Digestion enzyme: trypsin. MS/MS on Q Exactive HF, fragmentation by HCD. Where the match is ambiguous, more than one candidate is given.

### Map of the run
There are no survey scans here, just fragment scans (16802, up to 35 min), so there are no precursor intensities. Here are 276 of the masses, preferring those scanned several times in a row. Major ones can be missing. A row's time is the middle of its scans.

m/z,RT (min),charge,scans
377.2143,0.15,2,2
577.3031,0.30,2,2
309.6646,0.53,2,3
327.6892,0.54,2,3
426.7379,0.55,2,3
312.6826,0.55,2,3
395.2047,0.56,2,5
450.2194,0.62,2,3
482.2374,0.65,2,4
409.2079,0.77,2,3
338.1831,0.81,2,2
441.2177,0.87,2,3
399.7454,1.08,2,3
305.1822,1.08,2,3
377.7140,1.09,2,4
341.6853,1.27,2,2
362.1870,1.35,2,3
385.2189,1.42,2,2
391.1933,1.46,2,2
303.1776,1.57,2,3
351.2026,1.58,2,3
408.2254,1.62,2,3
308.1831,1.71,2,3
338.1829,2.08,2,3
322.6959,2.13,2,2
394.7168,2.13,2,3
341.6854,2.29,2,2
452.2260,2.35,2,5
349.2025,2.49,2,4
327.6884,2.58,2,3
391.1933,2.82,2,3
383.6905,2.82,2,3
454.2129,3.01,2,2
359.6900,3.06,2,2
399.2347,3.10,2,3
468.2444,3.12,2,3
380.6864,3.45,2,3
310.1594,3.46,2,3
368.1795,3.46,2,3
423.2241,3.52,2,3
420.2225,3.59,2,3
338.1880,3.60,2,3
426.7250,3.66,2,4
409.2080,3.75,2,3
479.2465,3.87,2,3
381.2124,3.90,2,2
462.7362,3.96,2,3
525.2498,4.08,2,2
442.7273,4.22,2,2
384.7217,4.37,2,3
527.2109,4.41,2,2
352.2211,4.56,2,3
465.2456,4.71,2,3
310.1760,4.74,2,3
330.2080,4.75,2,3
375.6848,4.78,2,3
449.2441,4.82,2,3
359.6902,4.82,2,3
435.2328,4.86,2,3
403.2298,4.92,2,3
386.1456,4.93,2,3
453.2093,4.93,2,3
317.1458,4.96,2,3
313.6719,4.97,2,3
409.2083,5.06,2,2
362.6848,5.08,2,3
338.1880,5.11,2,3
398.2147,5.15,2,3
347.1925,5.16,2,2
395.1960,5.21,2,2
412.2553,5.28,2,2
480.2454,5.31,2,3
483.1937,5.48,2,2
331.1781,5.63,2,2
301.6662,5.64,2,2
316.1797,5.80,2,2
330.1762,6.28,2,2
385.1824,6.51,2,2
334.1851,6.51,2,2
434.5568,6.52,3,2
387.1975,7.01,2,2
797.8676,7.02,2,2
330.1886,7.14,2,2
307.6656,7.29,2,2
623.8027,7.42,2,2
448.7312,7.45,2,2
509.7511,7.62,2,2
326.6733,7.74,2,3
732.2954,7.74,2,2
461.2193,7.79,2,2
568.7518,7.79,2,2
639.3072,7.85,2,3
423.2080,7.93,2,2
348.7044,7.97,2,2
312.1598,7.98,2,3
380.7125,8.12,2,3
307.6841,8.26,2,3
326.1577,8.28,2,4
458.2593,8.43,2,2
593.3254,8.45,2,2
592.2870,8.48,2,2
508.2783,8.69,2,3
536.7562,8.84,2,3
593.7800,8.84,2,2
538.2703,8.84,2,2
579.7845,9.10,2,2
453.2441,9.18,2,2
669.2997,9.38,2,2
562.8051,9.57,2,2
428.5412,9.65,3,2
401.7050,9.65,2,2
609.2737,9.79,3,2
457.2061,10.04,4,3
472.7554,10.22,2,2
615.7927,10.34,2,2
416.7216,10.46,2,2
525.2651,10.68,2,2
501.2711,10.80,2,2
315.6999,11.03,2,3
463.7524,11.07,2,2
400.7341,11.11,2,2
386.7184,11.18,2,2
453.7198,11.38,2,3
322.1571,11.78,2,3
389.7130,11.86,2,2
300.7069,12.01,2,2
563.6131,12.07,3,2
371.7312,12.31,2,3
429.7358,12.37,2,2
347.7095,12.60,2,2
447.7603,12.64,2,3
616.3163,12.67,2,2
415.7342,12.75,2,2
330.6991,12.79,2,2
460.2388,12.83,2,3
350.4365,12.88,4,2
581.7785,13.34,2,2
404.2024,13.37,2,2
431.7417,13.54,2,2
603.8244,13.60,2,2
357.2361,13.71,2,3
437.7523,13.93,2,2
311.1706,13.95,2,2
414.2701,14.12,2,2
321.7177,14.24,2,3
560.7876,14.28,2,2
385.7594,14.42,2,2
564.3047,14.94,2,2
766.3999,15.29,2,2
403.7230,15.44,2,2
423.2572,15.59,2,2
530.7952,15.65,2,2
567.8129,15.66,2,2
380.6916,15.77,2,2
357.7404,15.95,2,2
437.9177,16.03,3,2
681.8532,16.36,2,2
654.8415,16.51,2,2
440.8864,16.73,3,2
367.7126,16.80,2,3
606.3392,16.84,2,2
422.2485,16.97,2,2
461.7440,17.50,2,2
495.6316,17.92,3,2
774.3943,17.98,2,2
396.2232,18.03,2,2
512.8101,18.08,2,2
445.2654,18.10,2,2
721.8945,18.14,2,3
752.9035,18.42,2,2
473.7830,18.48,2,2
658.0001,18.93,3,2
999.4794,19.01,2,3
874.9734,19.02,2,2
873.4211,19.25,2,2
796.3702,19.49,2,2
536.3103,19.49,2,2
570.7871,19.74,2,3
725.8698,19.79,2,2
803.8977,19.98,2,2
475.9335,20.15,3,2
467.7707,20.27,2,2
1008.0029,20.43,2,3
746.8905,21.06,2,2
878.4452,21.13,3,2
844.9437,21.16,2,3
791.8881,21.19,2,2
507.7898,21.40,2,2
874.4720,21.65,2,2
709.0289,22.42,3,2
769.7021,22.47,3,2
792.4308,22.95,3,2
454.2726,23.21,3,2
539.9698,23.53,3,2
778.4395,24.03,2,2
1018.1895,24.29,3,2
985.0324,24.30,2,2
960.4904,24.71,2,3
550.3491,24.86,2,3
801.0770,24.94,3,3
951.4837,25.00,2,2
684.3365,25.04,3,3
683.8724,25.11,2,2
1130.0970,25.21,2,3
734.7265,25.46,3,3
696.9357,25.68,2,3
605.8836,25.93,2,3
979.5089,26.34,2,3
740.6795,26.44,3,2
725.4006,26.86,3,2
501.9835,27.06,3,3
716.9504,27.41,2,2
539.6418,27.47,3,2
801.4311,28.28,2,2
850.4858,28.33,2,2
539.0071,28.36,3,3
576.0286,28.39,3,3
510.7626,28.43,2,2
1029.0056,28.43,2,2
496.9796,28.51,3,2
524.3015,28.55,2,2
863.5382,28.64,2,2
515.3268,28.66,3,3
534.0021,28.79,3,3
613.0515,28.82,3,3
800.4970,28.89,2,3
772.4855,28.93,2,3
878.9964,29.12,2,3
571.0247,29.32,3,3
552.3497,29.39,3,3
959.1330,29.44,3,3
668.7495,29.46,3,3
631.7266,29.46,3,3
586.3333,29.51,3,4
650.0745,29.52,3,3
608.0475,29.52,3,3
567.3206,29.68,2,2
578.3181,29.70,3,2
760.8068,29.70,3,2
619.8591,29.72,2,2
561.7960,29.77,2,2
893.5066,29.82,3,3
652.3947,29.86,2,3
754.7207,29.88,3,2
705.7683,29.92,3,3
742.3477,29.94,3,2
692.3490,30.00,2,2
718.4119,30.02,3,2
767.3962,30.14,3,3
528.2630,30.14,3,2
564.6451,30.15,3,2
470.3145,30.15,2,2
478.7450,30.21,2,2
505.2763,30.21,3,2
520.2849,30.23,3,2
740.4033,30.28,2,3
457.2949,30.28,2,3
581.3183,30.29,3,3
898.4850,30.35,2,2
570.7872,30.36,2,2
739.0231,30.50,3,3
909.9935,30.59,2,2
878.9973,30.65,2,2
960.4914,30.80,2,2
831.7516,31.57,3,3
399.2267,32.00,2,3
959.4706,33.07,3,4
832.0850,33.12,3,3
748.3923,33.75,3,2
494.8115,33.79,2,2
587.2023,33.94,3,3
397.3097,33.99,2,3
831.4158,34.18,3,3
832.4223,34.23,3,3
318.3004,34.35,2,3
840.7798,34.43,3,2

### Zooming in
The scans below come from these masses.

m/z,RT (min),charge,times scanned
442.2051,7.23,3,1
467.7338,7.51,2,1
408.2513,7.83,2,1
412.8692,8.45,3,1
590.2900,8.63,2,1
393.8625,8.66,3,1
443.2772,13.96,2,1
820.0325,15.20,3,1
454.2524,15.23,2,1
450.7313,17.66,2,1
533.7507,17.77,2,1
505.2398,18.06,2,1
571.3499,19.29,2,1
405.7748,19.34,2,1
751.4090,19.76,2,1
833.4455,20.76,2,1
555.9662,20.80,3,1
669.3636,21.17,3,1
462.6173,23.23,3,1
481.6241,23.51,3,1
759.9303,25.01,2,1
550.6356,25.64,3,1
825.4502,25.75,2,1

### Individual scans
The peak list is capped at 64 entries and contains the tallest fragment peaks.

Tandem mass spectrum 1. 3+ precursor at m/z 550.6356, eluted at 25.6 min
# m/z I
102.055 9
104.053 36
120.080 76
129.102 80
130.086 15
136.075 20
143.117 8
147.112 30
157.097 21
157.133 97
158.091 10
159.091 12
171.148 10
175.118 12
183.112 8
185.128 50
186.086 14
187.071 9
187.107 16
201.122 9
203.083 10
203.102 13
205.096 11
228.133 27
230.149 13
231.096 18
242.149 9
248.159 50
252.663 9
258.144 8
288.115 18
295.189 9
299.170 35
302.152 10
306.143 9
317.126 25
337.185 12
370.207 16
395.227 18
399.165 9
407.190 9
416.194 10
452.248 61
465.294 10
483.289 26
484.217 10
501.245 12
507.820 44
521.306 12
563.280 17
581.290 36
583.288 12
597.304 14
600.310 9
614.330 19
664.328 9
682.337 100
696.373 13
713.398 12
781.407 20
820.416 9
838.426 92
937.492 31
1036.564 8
Assignments:
147.11  y1 +K
248.16  y2 +T
395.23  y3 +F
452.25  y4 +G
581.29  y5 +E
682.34  y6 +T
781.41  y7 +V
838.43  y8 +G
937.49  y9 +V
1036.56  y10 +V
185.13  b2 +AL
483.29  b5 +LNA
614.33  b6 +M
713.40  b7 +V
129.10  y1-H2O
130.09  y1-NH3
230.15  y2-H2O
563.28  y5-H2O
664.33  y6-H2O
820.42  y8-H2O
597.30  b6-NH3
696.37  b7-NH3
157.13  a2
157.10  VG internal
158.09  NA-CO internal
183.11  VT-H2O internal
186.09  NA internal
187.07  EG internal
201.12  VT internal
203.08  AM internal
203.10  TE-CO internal
205.10  GF internal
228.13  LN internal
231.10  TE internal
258.14  GVT internal
299.17  LNA internal
302.15  AMV internal
306.14  GFT internal
317.13  NAM internal
416.19  NAMV internal
102.06  immonium E
104.05  immonium M
120.08  immonium F
Sequence: ALLNAMVVGVTEGFTK
Reliability: 0.99

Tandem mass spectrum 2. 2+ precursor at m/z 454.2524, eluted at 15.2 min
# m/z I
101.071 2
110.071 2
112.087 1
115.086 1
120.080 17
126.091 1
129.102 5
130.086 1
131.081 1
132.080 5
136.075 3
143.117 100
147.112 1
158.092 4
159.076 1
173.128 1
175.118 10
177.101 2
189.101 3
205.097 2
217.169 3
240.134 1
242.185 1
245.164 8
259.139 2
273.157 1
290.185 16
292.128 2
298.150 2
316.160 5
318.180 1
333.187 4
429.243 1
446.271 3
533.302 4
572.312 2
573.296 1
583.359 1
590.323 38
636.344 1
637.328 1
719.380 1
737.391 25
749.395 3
Assignments:
175.12  y1 +R
333.19  y3 +GT
446.27  y4 +I
533.30  y5 +S
590.32  y6 +G
737.39  y7 +F
318.18  b2 +(cam)-LF
158.09  y1-NH3
259.14  y2-NH3
316.16  y3-NH3
429.24  y4-NH3
572.31  y6-H2O
573.30  y6-NH3
719.38  y7-H2O
143.12  a1
290.19  a2
131.08  GT-CO internal
159.08  GT internal
177.10  FG-CO internal
205.10  FG internal
292.13  FGS internal
112.09  immonium R-NH3
120.08  immonium F
Sequence: (cam)-LFGSIGTR
Reliability: 0.85

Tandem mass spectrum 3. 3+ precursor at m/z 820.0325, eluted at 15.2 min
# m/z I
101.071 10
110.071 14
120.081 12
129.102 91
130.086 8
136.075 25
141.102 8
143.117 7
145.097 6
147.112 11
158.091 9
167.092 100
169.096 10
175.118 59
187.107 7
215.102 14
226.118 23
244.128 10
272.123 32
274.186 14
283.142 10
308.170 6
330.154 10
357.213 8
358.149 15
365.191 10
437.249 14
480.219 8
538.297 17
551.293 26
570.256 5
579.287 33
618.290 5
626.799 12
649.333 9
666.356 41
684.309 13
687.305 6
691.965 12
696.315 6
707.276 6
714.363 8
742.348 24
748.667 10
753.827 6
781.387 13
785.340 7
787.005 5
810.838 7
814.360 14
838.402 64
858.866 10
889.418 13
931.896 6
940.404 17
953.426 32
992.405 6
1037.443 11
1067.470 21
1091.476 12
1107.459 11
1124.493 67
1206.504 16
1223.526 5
Assignments:
175.12  y1 +R
274.19  y2 +V
437.25  y3 +Y
538.30  y4 +T
666.36  y5 +Q
781.39  y6 +D
838.40  y7 +G
953.43  y8 +D
1067.47  y9 +N
1124.49  y10 +G
626.80  y11^2+ +K
684.31  y12^2+ +D
785.34  y14^2+ +SD
858.87  y15^2+ +F
940.40  y16^2+ +Y
1037.44  y17^2+ +H(cam)
748.67  y19^3+ +GL
787.01  y20^3+ +D
215.10  b2 +VD
272.12  b3 +G
579.29  b5 +LH(cam)
742.35  b6 +Y
889.42  b7 +F
1091.48  b9 +SD
1206.50  b10 +D
696.32  b12^2+ +KG
158.09  y1-NH3
649.33  y5-NH3
1107.46  y10-NH3
618.29  y11-NH3^2+
931.90  y16-NH3^2+
687.31  b12-H2O^2+
187.11  a2
244.13  a3
551.29  a5
814.36  p-NH3^3+
308.17  LH(cam) internal
330.15  H(cam)Y-CO internal
358.15  H(cam)Y internal
365.19  GLH(cam) internal
480.22  DGLH(cam) internal
101.07  immonium Q
110.07  immonium H
120.08  immonium F
136.08  immonium Y
Sequence: VDGLH(cam)YFSDDKGNDGDQTYVR
Reliability: 0.85

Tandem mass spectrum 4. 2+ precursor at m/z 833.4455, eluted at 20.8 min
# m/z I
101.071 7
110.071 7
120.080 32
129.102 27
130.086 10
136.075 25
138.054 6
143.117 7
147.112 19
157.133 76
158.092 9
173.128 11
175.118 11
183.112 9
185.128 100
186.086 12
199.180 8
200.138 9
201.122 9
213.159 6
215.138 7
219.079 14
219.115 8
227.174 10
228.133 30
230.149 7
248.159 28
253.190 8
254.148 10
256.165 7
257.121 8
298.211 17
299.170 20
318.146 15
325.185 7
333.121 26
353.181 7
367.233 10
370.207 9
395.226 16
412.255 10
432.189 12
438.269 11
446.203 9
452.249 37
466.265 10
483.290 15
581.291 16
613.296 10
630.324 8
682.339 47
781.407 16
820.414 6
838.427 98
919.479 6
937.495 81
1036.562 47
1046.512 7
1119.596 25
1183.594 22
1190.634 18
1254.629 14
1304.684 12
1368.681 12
Relative to scan 1, this peptide measures about 15.99 Da heavier. Shared peaks include that scan's y3, y4, y5, y6, y7, y8, y9 and y10. Moved by the same mass: that scan's b6 to 630.32.
Assignments:
147.11  y1 +K
248.16  y2 +T
395.23  y3 +F
452.25  y4 +G
581.29  y5 +E
682.34  y6 +T
781.41  y7 +V
838.43  y8 +G
937.50  y9 +V
1036.56  y10 +V
1183.59  y11 +M(ox)
1254.63  y12 +A
1368.68  y13 +N
185.13  b2 +AL
298.21  b3 +L
412.26  b4 +N
483.29  b5 +A
630.32  b6 +M(ox)
129.10  y1-H2O
130.09  y1-NH3
230.15  y2-H2O
820.41  y8-H2O
919.48  y9-H2O
1119.60  y11-CH4SO
1190.63  y12-CH4SO
1304.68  y13-CH4SO
466.27  b5-NH3
613.30  b6-NH3
157.13  a2
158.09  NA-CO internal
173.13  VT-CO internal
183.11  VT-H2O internal
186.09  NA internal
199.18  LL-CO internal
200.14  LN-CO internal
201.12  VT internal
219.08  AM(ox) internal
227.17  LL internal
228.13  LN internal
256.17  VVG internal
299.17  LNA internal
318.15  AM(ox)V internal
333.12  NAM(ox) internal
432.19  NAM(ox)V internal
446.20  LNAM(ox) internal
120.08  immonium F
Sequence: ALLNAM(ox)VVGVTEGFTK
Reliability: 0.99

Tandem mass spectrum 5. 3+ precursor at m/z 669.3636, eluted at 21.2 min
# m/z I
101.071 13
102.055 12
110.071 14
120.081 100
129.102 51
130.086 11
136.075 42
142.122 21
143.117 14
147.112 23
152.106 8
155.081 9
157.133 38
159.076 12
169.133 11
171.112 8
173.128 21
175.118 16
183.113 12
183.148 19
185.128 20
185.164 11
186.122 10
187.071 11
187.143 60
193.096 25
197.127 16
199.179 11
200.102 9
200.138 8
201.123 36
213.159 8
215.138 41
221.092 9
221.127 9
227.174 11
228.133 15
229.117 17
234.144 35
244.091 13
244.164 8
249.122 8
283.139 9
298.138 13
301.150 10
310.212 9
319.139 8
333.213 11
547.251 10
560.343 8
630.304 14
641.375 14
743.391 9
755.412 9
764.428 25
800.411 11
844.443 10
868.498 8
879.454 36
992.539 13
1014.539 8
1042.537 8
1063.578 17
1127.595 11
Assignments:
147.11  y1 +K
234.14  y2 +S
333.21  y3 +V
560.34  y5 +NL
764.43  y7 +GF
879.45  y8 +D
992.54  y9 +L
1063.58  y10 +A
215.14  b2 +LT
743.39  b7
844.44  b8 +T
1014.54  b10 +VA
129.10  y1-H2O
130.09  y1-NH3
197.13  b2-H2O
310.21  b3-H2O
187.14  a2
301.15  DGK internal
319.14  GFN internal
120.08  immonium F
Sequence: LTIDGKDTVALDGFNLVSK
Reliability: 0.99

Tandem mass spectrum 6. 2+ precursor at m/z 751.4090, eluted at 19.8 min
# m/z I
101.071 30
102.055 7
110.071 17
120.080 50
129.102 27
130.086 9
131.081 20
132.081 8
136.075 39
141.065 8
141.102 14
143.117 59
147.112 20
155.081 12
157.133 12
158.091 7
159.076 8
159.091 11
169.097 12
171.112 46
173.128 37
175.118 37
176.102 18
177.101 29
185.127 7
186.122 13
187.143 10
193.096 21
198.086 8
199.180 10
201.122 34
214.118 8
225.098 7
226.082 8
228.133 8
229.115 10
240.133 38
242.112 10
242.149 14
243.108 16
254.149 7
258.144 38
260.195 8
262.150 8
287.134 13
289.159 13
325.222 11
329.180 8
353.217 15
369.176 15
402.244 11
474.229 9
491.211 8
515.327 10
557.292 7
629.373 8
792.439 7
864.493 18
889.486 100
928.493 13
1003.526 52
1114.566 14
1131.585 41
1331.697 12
Assignments:
175.12  y1 +R
289.16  y2 +N
402.24  y3 +L
515.33  y4 +L
629.37  y5 +N
792.44  y6 +Y
889.49  y7 +P
1003.53  y8 +N
1131.59  y9 +Q
1331.70  y11 +SI
171.11  b2 +AV
258.14  b3 +S
158.09  y1-NH3
1114.57  y9-NH3
240.13  b3-H2O
353.22  b4-H2O
143.12  a2
173.13  SI-CO internal
201.12  SI internal
228.13  NL internal
242.15  IQ internal
243.11  QN internal
329.18  SIQ internal
101.07  immonium Q
136.08  immonium Y
Sequence: AVSIQNPYNLLNR
Reliability: 0.99

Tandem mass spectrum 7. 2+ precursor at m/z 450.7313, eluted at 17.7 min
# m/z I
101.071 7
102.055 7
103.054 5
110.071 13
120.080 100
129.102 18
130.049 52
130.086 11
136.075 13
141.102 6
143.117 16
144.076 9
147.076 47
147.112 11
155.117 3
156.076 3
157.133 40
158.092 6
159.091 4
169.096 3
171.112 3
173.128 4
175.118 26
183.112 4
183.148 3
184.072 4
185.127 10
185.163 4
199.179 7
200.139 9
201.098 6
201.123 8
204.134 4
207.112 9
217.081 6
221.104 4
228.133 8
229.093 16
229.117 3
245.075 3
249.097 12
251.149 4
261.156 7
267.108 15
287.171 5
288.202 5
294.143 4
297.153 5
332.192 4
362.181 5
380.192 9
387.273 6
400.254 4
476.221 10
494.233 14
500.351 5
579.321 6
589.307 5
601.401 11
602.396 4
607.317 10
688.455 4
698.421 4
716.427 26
Assignments:
147.08  y1 +Q
294.14  y2 +F
267.11  b2 +EH
380.19  b3 +L
494.23  b4 +N
607.32  b5 +L
130.05  y1-NH3
249.10  b2-H2O
362.18  b3-H2O
476.22  b4-H2O
589.31  b5-H2O
102.06  a1
579.32  a5
200.14  LN-CO internal
228.13  LN internal
251.15  HL internal
261.16  LF internal
101.07  immonium Q
110.07  immonium H
120.08  immonium F
Sequence: EHLNLFQ
Reliability: 0.90

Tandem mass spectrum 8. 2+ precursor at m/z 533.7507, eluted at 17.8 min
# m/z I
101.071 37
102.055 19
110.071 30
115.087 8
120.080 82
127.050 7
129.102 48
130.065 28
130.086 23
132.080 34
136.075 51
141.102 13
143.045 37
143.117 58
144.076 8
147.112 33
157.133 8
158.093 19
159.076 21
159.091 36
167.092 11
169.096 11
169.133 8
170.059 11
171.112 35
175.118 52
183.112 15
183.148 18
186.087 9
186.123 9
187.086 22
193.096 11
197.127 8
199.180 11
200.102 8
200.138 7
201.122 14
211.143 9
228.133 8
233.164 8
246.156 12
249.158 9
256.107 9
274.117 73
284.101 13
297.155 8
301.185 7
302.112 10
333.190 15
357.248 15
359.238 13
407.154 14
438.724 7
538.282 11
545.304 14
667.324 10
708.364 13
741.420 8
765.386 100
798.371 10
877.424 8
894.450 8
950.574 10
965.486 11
Assignments:
175.12  y1 +R
246.16  y2 +A
359.24  y3 +L
545.30  y4 +E(cam)
708.36  y5 +Y
765.39  y6 +G
302.11  b2 +DW
158.09  y1-NH3
284.10  b2-H2O
274.12  a2
407.15  GYE(cam) internal
136.08  immonium Y
159.09  immonium W
Sequence: DWGYE(cam)LAR
Reliability: 0.90

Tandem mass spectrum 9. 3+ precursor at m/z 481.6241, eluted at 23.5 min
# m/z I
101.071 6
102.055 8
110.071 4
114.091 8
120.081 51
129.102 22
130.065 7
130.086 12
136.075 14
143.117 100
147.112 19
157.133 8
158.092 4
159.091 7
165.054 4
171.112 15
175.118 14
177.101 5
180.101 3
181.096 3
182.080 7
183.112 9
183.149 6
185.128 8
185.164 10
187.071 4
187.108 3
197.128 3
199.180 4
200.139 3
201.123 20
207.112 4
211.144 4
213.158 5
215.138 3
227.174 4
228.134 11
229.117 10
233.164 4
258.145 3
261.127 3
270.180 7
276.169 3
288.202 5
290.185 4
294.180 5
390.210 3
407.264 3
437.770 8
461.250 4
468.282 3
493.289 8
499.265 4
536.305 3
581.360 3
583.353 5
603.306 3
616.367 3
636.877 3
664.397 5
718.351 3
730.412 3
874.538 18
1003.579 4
Assignments:
147.11  y1 +K
294.18  y2 +F
407.26  y3 +L
536.31  y4 +E
664.40  y5 +K
874.54  y7 +PL
437.77  y7^2+
1003.58  y8 +E
636.88  y11^2+ +GLV
171.11  b1 +(cam)-L
228.13  b2 +G
129.10  y1-H2O
130.09  y1-NH3
276.17  y2-H2O
493.29  y8-H2O^2+
143.12  a1
200.14  a2
183.15  PL-CO internal
185.16  LV-CO internal
201.12  VE-CO internal
211.14  PL internal
213.16  LV internal
229.12  VE internal
258.15  KE internal
270.18  GLV internal
468.28  EPLK internal
581.36  PLKEL internal
102.06  immonium E
120.08  immonium F
Sequence: (cam)-LGLVEPLKELFK
Reliability: 0.85

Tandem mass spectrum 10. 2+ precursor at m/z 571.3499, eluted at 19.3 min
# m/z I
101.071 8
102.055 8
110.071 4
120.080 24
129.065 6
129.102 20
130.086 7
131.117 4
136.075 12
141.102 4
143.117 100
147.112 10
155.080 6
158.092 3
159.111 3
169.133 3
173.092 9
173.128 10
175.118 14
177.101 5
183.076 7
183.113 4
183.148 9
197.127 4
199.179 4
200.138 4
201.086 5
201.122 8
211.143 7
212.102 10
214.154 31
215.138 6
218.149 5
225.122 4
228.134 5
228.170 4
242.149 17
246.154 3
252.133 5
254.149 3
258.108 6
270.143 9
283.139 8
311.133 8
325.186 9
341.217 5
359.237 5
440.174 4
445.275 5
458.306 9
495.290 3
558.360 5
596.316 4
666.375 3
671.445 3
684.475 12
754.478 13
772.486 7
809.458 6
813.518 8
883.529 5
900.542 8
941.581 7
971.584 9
Assignments:
147.11  y1 +K
218.15  y2 +A
445.28  y4 +NL
558.36  y5 +L
671.45  y6 +L
772.49  y7 +T
900.54  y8 +Q
971.58  y9 +A
242.15  b2 +(cam)-IA
129.10  y1-H2O
130.09  y1-NH3
200.14  y2-H2O
201.12  y2-NH3
754.48  y7-H2O
883.53  y8-NH3
143.12  a1
214.15  a2
197.13  TL-H2O internal
215.14  TL internal
228.13  LN internal
341.22  LLN internal
101.07  immonium Q
Sequence: (cam)-IAQTLLNLAK
Reliability: 0.85

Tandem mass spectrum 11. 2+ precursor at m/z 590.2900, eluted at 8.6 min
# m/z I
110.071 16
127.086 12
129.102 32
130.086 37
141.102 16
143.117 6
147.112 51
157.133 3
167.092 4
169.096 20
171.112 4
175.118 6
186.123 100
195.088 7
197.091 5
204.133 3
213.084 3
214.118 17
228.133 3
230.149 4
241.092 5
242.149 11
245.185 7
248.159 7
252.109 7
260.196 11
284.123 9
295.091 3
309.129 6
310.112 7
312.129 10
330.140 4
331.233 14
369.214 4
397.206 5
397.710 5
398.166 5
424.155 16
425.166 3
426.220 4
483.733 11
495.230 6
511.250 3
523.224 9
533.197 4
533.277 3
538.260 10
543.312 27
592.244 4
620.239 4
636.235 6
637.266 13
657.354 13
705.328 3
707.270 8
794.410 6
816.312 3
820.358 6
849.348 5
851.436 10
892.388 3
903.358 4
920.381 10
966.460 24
Assignments:
147.11  y1 +K
260.20  y2 +I
331.23  y3 +A
543.31  y5 +PD
657.35  y6 +N
794.41  y7 +H
397.71  y7^2+
851.44  y8 +G
426.22  y8^2+
966.46  y9 +D
483.73  y9^2+
214.12  b2 +NV
523.22  b5 +DGH
637.27  b6 +N
849.35  b8 +PD
920.38  b9 +A
129.10  y1-H2O
130.09  y1-NH3
197.09  b2-NH3
620.24  b6-NH3
903.36  b9-NH3
186.12  a2
495.23  a5
892.39  a9
167.09  GH-CO internal
195.09  GH internal
213.08  PD internal
252.11  HN internal
284.12  PDA internal
309.13  GHN internal
310.11  DGH internal
397.21  PDAI internal
398.17  NPDA internal
424.16  DGHN internal
110.07  immonium H
Sequence: NVDGHNPDAIK
Reliability: 0.99

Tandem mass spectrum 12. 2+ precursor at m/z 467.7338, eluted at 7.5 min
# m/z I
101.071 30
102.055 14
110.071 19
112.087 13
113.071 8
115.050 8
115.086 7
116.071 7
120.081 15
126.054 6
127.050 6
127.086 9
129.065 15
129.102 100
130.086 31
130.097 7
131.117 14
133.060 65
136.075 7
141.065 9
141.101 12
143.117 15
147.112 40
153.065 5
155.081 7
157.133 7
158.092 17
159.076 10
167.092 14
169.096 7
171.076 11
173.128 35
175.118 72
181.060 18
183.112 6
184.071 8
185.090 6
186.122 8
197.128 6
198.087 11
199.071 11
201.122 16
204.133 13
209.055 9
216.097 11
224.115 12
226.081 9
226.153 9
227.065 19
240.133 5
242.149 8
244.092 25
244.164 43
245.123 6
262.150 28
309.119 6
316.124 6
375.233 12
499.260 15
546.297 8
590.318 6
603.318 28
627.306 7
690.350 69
Assignments:
175.12  y1 +R
262.15  y2 +S
375.23  y3 +I
590.32  y5 +SQ
158.09  y1-NH3
245.12  y2-NH3
199.07  b2-H2O
102.06  a1
101.07  immonium Q
112.09  immonium R-NH3
Sequence: ESQSQISR
Reliability: 0.60

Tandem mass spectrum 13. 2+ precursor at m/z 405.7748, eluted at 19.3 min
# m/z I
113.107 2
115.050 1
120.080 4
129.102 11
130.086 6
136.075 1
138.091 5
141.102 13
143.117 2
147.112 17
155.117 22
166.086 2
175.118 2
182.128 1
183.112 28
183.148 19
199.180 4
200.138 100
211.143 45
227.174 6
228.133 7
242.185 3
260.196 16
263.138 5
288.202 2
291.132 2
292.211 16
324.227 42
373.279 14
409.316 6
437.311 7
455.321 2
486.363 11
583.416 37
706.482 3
Assignments:
147.11  y1 +K
260.20  y2 +L
373.28  y3 +L
486.36  y4 +L
583.42  y5 +P
292.21  y5^2+
228.13  b2 +NL
129.10  y1-H2O
130.09  y1-NH3
242.19  y2-H2O
200.14  a2
183.15  LP-CO internal
199.18  LL-CO internal
211.14  LP internal
227.17  LL internal
324.23  LPL internal
437.31  LPLL internal
Sequence: NLPLLLK
Reliability: 0.99

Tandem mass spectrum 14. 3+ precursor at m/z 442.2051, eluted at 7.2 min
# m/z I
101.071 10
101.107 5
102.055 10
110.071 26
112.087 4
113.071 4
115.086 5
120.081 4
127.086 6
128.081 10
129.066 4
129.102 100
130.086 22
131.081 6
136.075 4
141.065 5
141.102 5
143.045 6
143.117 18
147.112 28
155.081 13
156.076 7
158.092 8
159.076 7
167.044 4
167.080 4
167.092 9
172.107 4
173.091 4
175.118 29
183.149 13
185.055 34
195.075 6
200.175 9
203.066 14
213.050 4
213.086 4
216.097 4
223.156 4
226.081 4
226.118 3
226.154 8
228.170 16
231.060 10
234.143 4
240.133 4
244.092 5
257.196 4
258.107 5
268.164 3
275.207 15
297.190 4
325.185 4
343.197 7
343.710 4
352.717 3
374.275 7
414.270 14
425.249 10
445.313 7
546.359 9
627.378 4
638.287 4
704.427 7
Assignments:
147.11  y1 +K
275.21  y2 +K
374.28  y3 +V
445.31  y4 +A
223.16  y4^2+
546.36  y5 +T
704.43  y7 +GT
352.72  y7^2+
231.06  b2 +DD
129.10  y1-H2O
130.09  y1-NH3
257.20  y2-H2O
343.71  y7-H2O^2+
213.05  b2-H2O
203.07  a2
101.11  immonium K
102.06  immonium E
Sequence: DDNEM(ox)GTTAVKK
Reliability: 0.99

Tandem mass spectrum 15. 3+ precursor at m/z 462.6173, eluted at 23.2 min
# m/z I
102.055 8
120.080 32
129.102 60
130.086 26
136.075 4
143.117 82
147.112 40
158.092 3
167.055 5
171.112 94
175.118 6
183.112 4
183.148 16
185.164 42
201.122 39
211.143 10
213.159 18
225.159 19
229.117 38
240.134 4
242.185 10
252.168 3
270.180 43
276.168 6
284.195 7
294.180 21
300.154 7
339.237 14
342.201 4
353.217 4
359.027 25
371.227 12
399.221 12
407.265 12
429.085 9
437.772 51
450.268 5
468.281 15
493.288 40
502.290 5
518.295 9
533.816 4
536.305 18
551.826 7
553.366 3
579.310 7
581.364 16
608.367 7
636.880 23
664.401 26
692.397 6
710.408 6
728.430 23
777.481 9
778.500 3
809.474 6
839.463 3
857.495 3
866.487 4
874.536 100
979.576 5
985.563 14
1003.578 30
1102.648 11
Against scan 9, this peptide measures about 57.02 Da lighter. The peaks in common include that scan's y2, y3, y4, y5, y7, y7^2+, y8 and y11^2+. Shifted by that mass: scan 9's b2 to 171.11.
Assignments:
147.11  y1 +K
294.18  y2 +F
407.27  y3 +L
536.31  y4 +E
664.40  y5 +K
777.48  y6 +L
874.54  y7 +P
437.77  y7^2+
1003.58  y8 +E
502.29  y8^2+
1102.65  y9 +V
551.83  y9^2+
608.37  y10^2+ +L
636.88  y11^2+ +G
171.11  b2 +LG
284.20  b3 +L
979.58  b9
129.10  y1-H2O
130.09  y1-NH3
276.17  y2-H2O
518.30  y4-H2O
985.56  y8-H2O
493.29  y8-H2O^2+
143.12  a2
183.15  PL-CO internal
185.16  LV-CO internal
201.12  VE-CO internal
211.14  PL internal
213.16  LV internal
229.12  VE internal
242.19  LK internal
270.18  GLV internal
339.24  PLK internal
342.20  LVE internal
353.22  LKE-H2O internal
371.23  LKE internal
399.22  GLVE internal
468.28  EPLK internal
581.36  PLKEL internal
728.43  PLKELF internal
102.06  immonium E
120.08  immonium F
Sequence: LGLVEPLKELFK
Reliability: 0.99

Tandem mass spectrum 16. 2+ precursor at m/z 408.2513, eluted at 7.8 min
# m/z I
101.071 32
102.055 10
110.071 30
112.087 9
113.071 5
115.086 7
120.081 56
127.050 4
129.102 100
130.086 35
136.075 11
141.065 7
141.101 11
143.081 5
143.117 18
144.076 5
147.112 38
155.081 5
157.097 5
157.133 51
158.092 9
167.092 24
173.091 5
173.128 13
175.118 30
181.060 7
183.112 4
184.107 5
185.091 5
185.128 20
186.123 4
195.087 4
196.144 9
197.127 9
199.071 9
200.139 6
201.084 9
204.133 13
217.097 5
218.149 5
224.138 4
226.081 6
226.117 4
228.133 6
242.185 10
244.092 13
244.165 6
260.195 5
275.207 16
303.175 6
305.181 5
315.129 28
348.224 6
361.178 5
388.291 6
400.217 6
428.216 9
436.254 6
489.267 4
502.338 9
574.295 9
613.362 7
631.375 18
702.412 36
Assignments:
147.11  y1 +K
275.21  y2 +K
388.29  y3 +L
502.34  y4 +N
631.38  y5 +E
702.41  y6 +A
185.13  b2 +LA
428.22  b4 +EN
129.10  y1-H2O
130.09  y1-NH3
613.36  y5-H2O
157.13  a2
400.22  a4
315.13  AEN internal
102.06  immonium E
Sequence: LAENLKK
Reliability: 0.95

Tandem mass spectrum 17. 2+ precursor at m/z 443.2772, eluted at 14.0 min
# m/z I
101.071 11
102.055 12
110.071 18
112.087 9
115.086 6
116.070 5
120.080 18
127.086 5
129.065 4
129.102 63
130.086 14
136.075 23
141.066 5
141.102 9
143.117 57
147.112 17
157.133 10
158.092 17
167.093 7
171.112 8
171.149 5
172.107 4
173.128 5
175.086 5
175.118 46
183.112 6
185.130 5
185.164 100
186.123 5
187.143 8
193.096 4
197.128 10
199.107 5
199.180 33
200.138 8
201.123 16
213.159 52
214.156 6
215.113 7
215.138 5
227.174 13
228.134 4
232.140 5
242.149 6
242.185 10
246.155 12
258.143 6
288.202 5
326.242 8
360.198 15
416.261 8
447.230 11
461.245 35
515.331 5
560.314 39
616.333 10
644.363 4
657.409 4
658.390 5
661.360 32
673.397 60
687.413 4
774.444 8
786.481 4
Assignments:
175.12  y1 +R
232.14  y2 +G
360.20  y4 +GA
461.25  y5 +T
560.31  y6 +V
673.40  y7 +L
786.48  y8 +I
213.16  b2 +VI
326.24  b3 +L
158.09  y1-NH3
215.11  y2-NH3
185.16  a2
101.07  GA-CO internal
129.07  GA internal
173.13  VT-CO internal
183.11  VT-H2O internal
199.18  IL-CO internal
201.12  VT internal
227.17  IL internal
258.14  VTG internal
112.09  immonium R-NH3
Sequence: VILVTGAGR
Reliability: 0.95

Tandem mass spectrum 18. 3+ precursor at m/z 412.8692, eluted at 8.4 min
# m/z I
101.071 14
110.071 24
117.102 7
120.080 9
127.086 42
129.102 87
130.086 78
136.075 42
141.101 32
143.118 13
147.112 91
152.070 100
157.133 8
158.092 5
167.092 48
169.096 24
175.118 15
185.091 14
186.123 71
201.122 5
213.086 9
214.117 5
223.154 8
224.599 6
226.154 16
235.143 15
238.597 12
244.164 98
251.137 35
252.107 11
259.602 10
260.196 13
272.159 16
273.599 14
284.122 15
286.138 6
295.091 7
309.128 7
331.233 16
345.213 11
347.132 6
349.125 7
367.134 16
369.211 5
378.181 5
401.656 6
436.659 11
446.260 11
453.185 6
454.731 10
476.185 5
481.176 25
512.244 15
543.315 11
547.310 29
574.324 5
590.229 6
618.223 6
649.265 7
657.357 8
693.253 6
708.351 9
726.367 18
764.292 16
Relative to scan 11, this peptide measures about 57.02 Da heavier. The peaks in common include that scan's b2, y1, y2, y3, y5 and y6. Moved by the same mass, divided by the ion's charge: scan 11's y8^2+ to 454.73, y9^2+ to 512.24.
Assignments:
147.11  y1 +K
260.20  y2 +I
331.23  y3 +A
446.26  y4 +D
543.32  y5 +P
272.16  y5^2+
657.36  y6 +N
454.73  y8^2+ +GH(cam)
512.24  y9^2+ +D
214.12  b2 +NV
129.10  y1-H2O
130.09  y1-NH3
186.12  a2
284.12  PDA internal
367.13  DGH(cam) internal
481.18  DGH(cam)N internal
110.07  immonium H
Sequence: NVDGH(cam)NPDAIK
Reliability: 0.70

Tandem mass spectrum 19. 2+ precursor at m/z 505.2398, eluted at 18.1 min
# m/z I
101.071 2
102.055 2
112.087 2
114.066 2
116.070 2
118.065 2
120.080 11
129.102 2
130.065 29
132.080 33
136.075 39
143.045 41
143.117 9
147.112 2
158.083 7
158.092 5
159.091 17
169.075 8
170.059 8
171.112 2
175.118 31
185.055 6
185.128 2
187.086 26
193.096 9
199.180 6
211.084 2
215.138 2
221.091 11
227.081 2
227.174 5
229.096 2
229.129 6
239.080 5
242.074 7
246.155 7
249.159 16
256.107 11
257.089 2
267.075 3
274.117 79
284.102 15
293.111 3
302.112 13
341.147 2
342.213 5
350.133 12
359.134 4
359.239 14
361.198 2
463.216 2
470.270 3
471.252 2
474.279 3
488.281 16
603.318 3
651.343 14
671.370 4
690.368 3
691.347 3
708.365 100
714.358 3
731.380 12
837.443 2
Against scan 8, the neutral mass is about 57.02 Da lighter. Shared peaks include scan 8's b2, y1, y2 and y3. Moved by the same mass: scan 8's y4 to 488.28, y5 to 651.34, y6 to 708.37.
Assignments:
175.12  y1 +R
246.16  y2 +A
359.24  y3 +L
488.28  y4 +E
651.34  y5 +Y
708.37  y6 +G
302.11  b2 +DW
359.13  b3 +G
158.09  y1-NH3
229.13  y2-NH3
342.21  y3-NH3
470.27  y4-H2O
471.25  y4-NH3
284.10  b2-H2O
274.12  a2
185.13  LA internal
193.10  GY-CO internal
221.09  GY internal
293.11  YE internal
350.13  GYE internal
463.22  GYEL internal
102.06  immonium E
112.09  immonium R-NH3
136.08  immonium Y
159.09  immonium W
Sequence: DWGYELAR
Reliability: 0.99

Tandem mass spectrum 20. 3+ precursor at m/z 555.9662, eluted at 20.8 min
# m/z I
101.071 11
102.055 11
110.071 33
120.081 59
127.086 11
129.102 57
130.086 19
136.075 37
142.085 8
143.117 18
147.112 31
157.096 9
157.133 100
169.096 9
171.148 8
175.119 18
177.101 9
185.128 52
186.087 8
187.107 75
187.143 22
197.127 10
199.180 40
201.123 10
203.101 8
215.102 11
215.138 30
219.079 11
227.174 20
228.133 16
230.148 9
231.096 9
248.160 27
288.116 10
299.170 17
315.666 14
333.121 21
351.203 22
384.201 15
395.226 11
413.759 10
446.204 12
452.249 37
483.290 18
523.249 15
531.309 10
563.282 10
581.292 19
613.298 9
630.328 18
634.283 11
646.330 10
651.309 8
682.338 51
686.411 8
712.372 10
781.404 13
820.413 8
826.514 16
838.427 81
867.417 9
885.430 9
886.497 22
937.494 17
The same neutral mass as scan 4, in a different charge state and at about the same time. The peaks in common include scan 4's y2, y3, y4, y5, y6, y7, y8 and y9.
Assignments:
147.11  y1 +K
248.16  y2 +T
395.23  y3 +F
452.25  y4 +G
581.29  y5 +E
682.34  y6 +T
781.40  y7 +V
838.43  y8 +G
937.49  y9 +V
185.13  b2 +AL
483.29  b5 +LNA
630.33  b6 +M(ox)
129.10  y1-H2O
130.09  y1-NH3
230.15  y2-H2O
563.28  y5-H2O
820.41  y8-H2O
613.30  b6-NH3
712.37  b7-NH3
157.13  a2
157.10  VG internal
186.09  NA internal
199.18  LL-CO internal
201.12  VT internal
203.10  TE-CO internal
219.08  AM(ox) internal
227.17  LL internal
228.13  LN internal
231.10  TE internal
288.12  TEG internal
299.17  LNA internal
333.12  NAM(ox) internal
446.20  LNAM(ox) internal
102.06  immonium E
120.08  immonium F
Sequence: ALLNAM(ox)VVGVTEGFTK
Reliability: 0.99

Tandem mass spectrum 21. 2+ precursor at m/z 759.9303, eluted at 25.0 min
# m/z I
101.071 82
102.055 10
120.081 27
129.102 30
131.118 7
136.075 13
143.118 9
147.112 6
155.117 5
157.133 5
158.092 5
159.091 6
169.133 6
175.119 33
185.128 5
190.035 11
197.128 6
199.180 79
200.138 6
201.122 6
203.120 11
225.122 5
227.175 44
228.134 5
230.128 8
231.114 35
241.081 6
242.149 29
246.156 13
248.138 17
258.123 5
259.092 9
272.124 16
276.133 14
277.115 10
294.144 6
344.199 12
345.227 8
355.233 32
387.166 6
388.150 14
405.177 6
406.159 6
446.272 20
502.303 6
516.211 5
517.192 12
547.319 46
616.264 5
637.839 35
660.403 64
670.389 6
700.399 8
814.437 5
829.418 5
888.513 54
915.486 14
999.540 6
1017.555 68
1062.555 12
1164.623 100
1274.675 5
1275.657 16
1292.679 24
Assignments:
175.12  y1 +R
246.16  y2 +A
345.23  y3 +V
446.27  y4 +T
547.32  y5 +T
660.40  y6 +L
888.51  y8 +EV
1017.56  y9 +E
1164.62  y10 +F
1292.68  y11 +Q
227.18  b2 +LL
355.23  b3 +Q
502.30  b4 +F
158.09  y1-NH3
999.54  y9-H2O
1274.68  y11-H2O
1275.66  y11-NH3
637.84  y11-H2O^2+
199.18  a2
201.12  TV internal
241.08  EE-H2O internal
242.15  LQ internal
248.14  QF-CO internal
259.09  EE internal
276.13  QF internal
277.12  FE internal
387.17  QFE-H2O internal
388.15  FEE-H2O internal
405.18  QFE internal
406.16  FEE internal
101.07  immonium Q
102.06  immonium E
120.08  immonium F
Sequence: LLQFEEVLTTVAR
Reliability: 0.98

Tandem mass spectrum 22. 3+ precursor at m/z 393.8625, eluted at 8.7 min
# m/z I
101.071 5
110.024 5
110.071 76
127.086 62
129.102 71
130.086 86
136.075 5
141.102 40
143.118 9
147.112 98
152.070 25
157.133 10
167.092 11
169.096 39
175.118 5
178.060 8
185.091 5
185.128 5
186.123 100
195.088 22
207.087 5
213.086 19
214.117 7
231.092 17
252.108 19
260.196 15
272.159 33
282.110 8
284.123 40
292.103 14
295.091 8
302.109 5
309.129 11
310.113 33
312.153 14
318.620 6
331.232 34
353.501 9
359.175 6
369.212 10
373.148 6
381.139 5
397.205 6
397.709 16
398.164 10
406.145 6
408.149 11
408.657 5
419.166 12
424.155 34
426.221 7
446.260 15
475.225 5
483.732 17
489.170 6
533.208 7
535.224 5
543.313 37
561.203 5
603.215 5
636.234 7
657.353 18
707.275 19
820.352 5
Same neutral mass as scan 11, at another charge and at about the same time. Recurring here: that scan's y1, y2, y3, y5, y6, y7^2+, y8^2+ and y9^2+.
Assignments:
147.11  y1 +K
260.20  y2 +I
331.23  y3 +A
446.26  y4 +D
543.31  y5 +P
272.16  y5^2+
657.35  y6 +N
397.71  y7^2+ +H
426.22  y8^2+ +G
483.73  y9^2+ +D
214.12  b2 +NV
129.10  y1-H2O
130.09  y1-NH3
186.12  a2
157.13  AI-CO internal
167.09  GH-CO internal
185.09  PD-CO internal
185.13  AI internal
195.09  GH internal
213.09  PD internal
252.11  HN internal
284.12  PDA internal
309.13  GHN internal
310.11  DGH internal
397.21  PDAI internal
398.16  NPDA internal
424.16  DGHN internal
110.07  immonium H
Sequence: NVDGHNPDAIK
Reliability: 0.99

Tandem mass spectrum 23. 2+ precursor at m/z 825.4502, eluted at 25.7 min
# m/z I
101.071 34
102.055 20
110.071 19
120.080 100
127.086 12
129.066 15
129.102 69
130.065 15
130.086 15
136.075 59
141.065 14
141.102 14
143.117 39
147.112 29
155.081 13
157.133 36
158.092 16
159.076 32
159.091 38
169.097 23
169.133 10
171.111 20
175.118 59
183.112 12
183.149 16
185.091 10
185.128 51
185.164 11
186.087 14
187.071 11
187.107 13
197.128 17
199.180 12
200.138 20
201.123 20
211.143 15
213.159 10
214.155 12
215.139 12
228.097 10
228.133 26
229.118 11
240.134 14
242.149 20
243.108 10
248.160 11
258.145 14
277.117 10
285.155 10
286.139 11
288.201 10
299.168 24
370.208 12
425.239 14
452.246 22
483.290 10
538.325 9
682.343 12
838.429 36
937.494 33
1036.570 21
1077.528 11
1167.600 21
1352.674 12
Same neutral mass as scan 1, at another charge and at about the same time. Recurring here: scan 1's b5, y1, y2, y4, y6, y8, y9 and y10.
Assignments:
147.11  y1 +K
248.16  y2 +T
452.25  y4 +GF
682.34  y6 +TE
838.43  y8 +GV
937.49  y9 +V
1036.57  y10 +V
1167.60  y11 +M
1352.67  y13 +NA
185.13  b2 +AL
483.29  b5 +LNA
129.10  y1-H2O
130.09  y1-NH3
157.13  a2
240.13  GVT-H2O internal
258.15  GVT internal
299.17  LNA internal
102.06  immonium E
120.08  immonium F
Sequence: ALLNAMVVGVTEGFTK
Reliability: 0.99

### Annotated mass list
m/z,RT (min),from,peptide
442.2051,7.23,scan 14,DDNEM(ox)GTTAVKK
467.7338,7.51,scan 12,ESQSQISR (uncertain)
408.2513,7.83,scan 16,LAENLKK
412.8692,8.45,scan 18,NVDGH(cam)NPDAIK (uncertain)
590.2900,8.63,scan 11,NVDGHNPDAIK
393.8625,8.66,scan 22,NVDGHNPDAIK
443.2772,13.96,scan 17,VILVTGAGR
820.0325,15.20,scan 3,VDGLH(cam)YFSDDKGNDGDQTYVR
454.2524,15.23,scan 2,(cam)-LFGSIGTR
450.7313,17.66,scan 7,EHLNLFQ
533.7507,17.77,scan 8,DWGYE(cam)LAR
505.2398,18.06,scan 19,DWGYELAR
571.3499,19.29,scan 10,(cam)-IAQTLLNLAK
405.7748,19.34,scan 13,NLPLLLK
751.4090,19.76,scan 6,AVSIQNPYNLLNR
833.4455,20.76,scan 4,ALLNAM(ox)VVGVTEGFTK
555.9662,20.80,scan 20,ALLNAM(ox)VVGVTEGFTK
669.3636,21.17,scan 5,LTIDGKDTVALDGFNLVSK
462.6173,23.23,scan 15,LGLVEPLKELFK
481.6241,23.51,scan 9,(cam)-LGLVEPLKELFK
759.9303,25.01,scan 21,LLQFEEVLTTVAR
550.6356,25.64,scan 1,ALLNAMVVGVTEGFTK
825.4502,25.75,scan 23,ALLNAMVVGVTEGFTK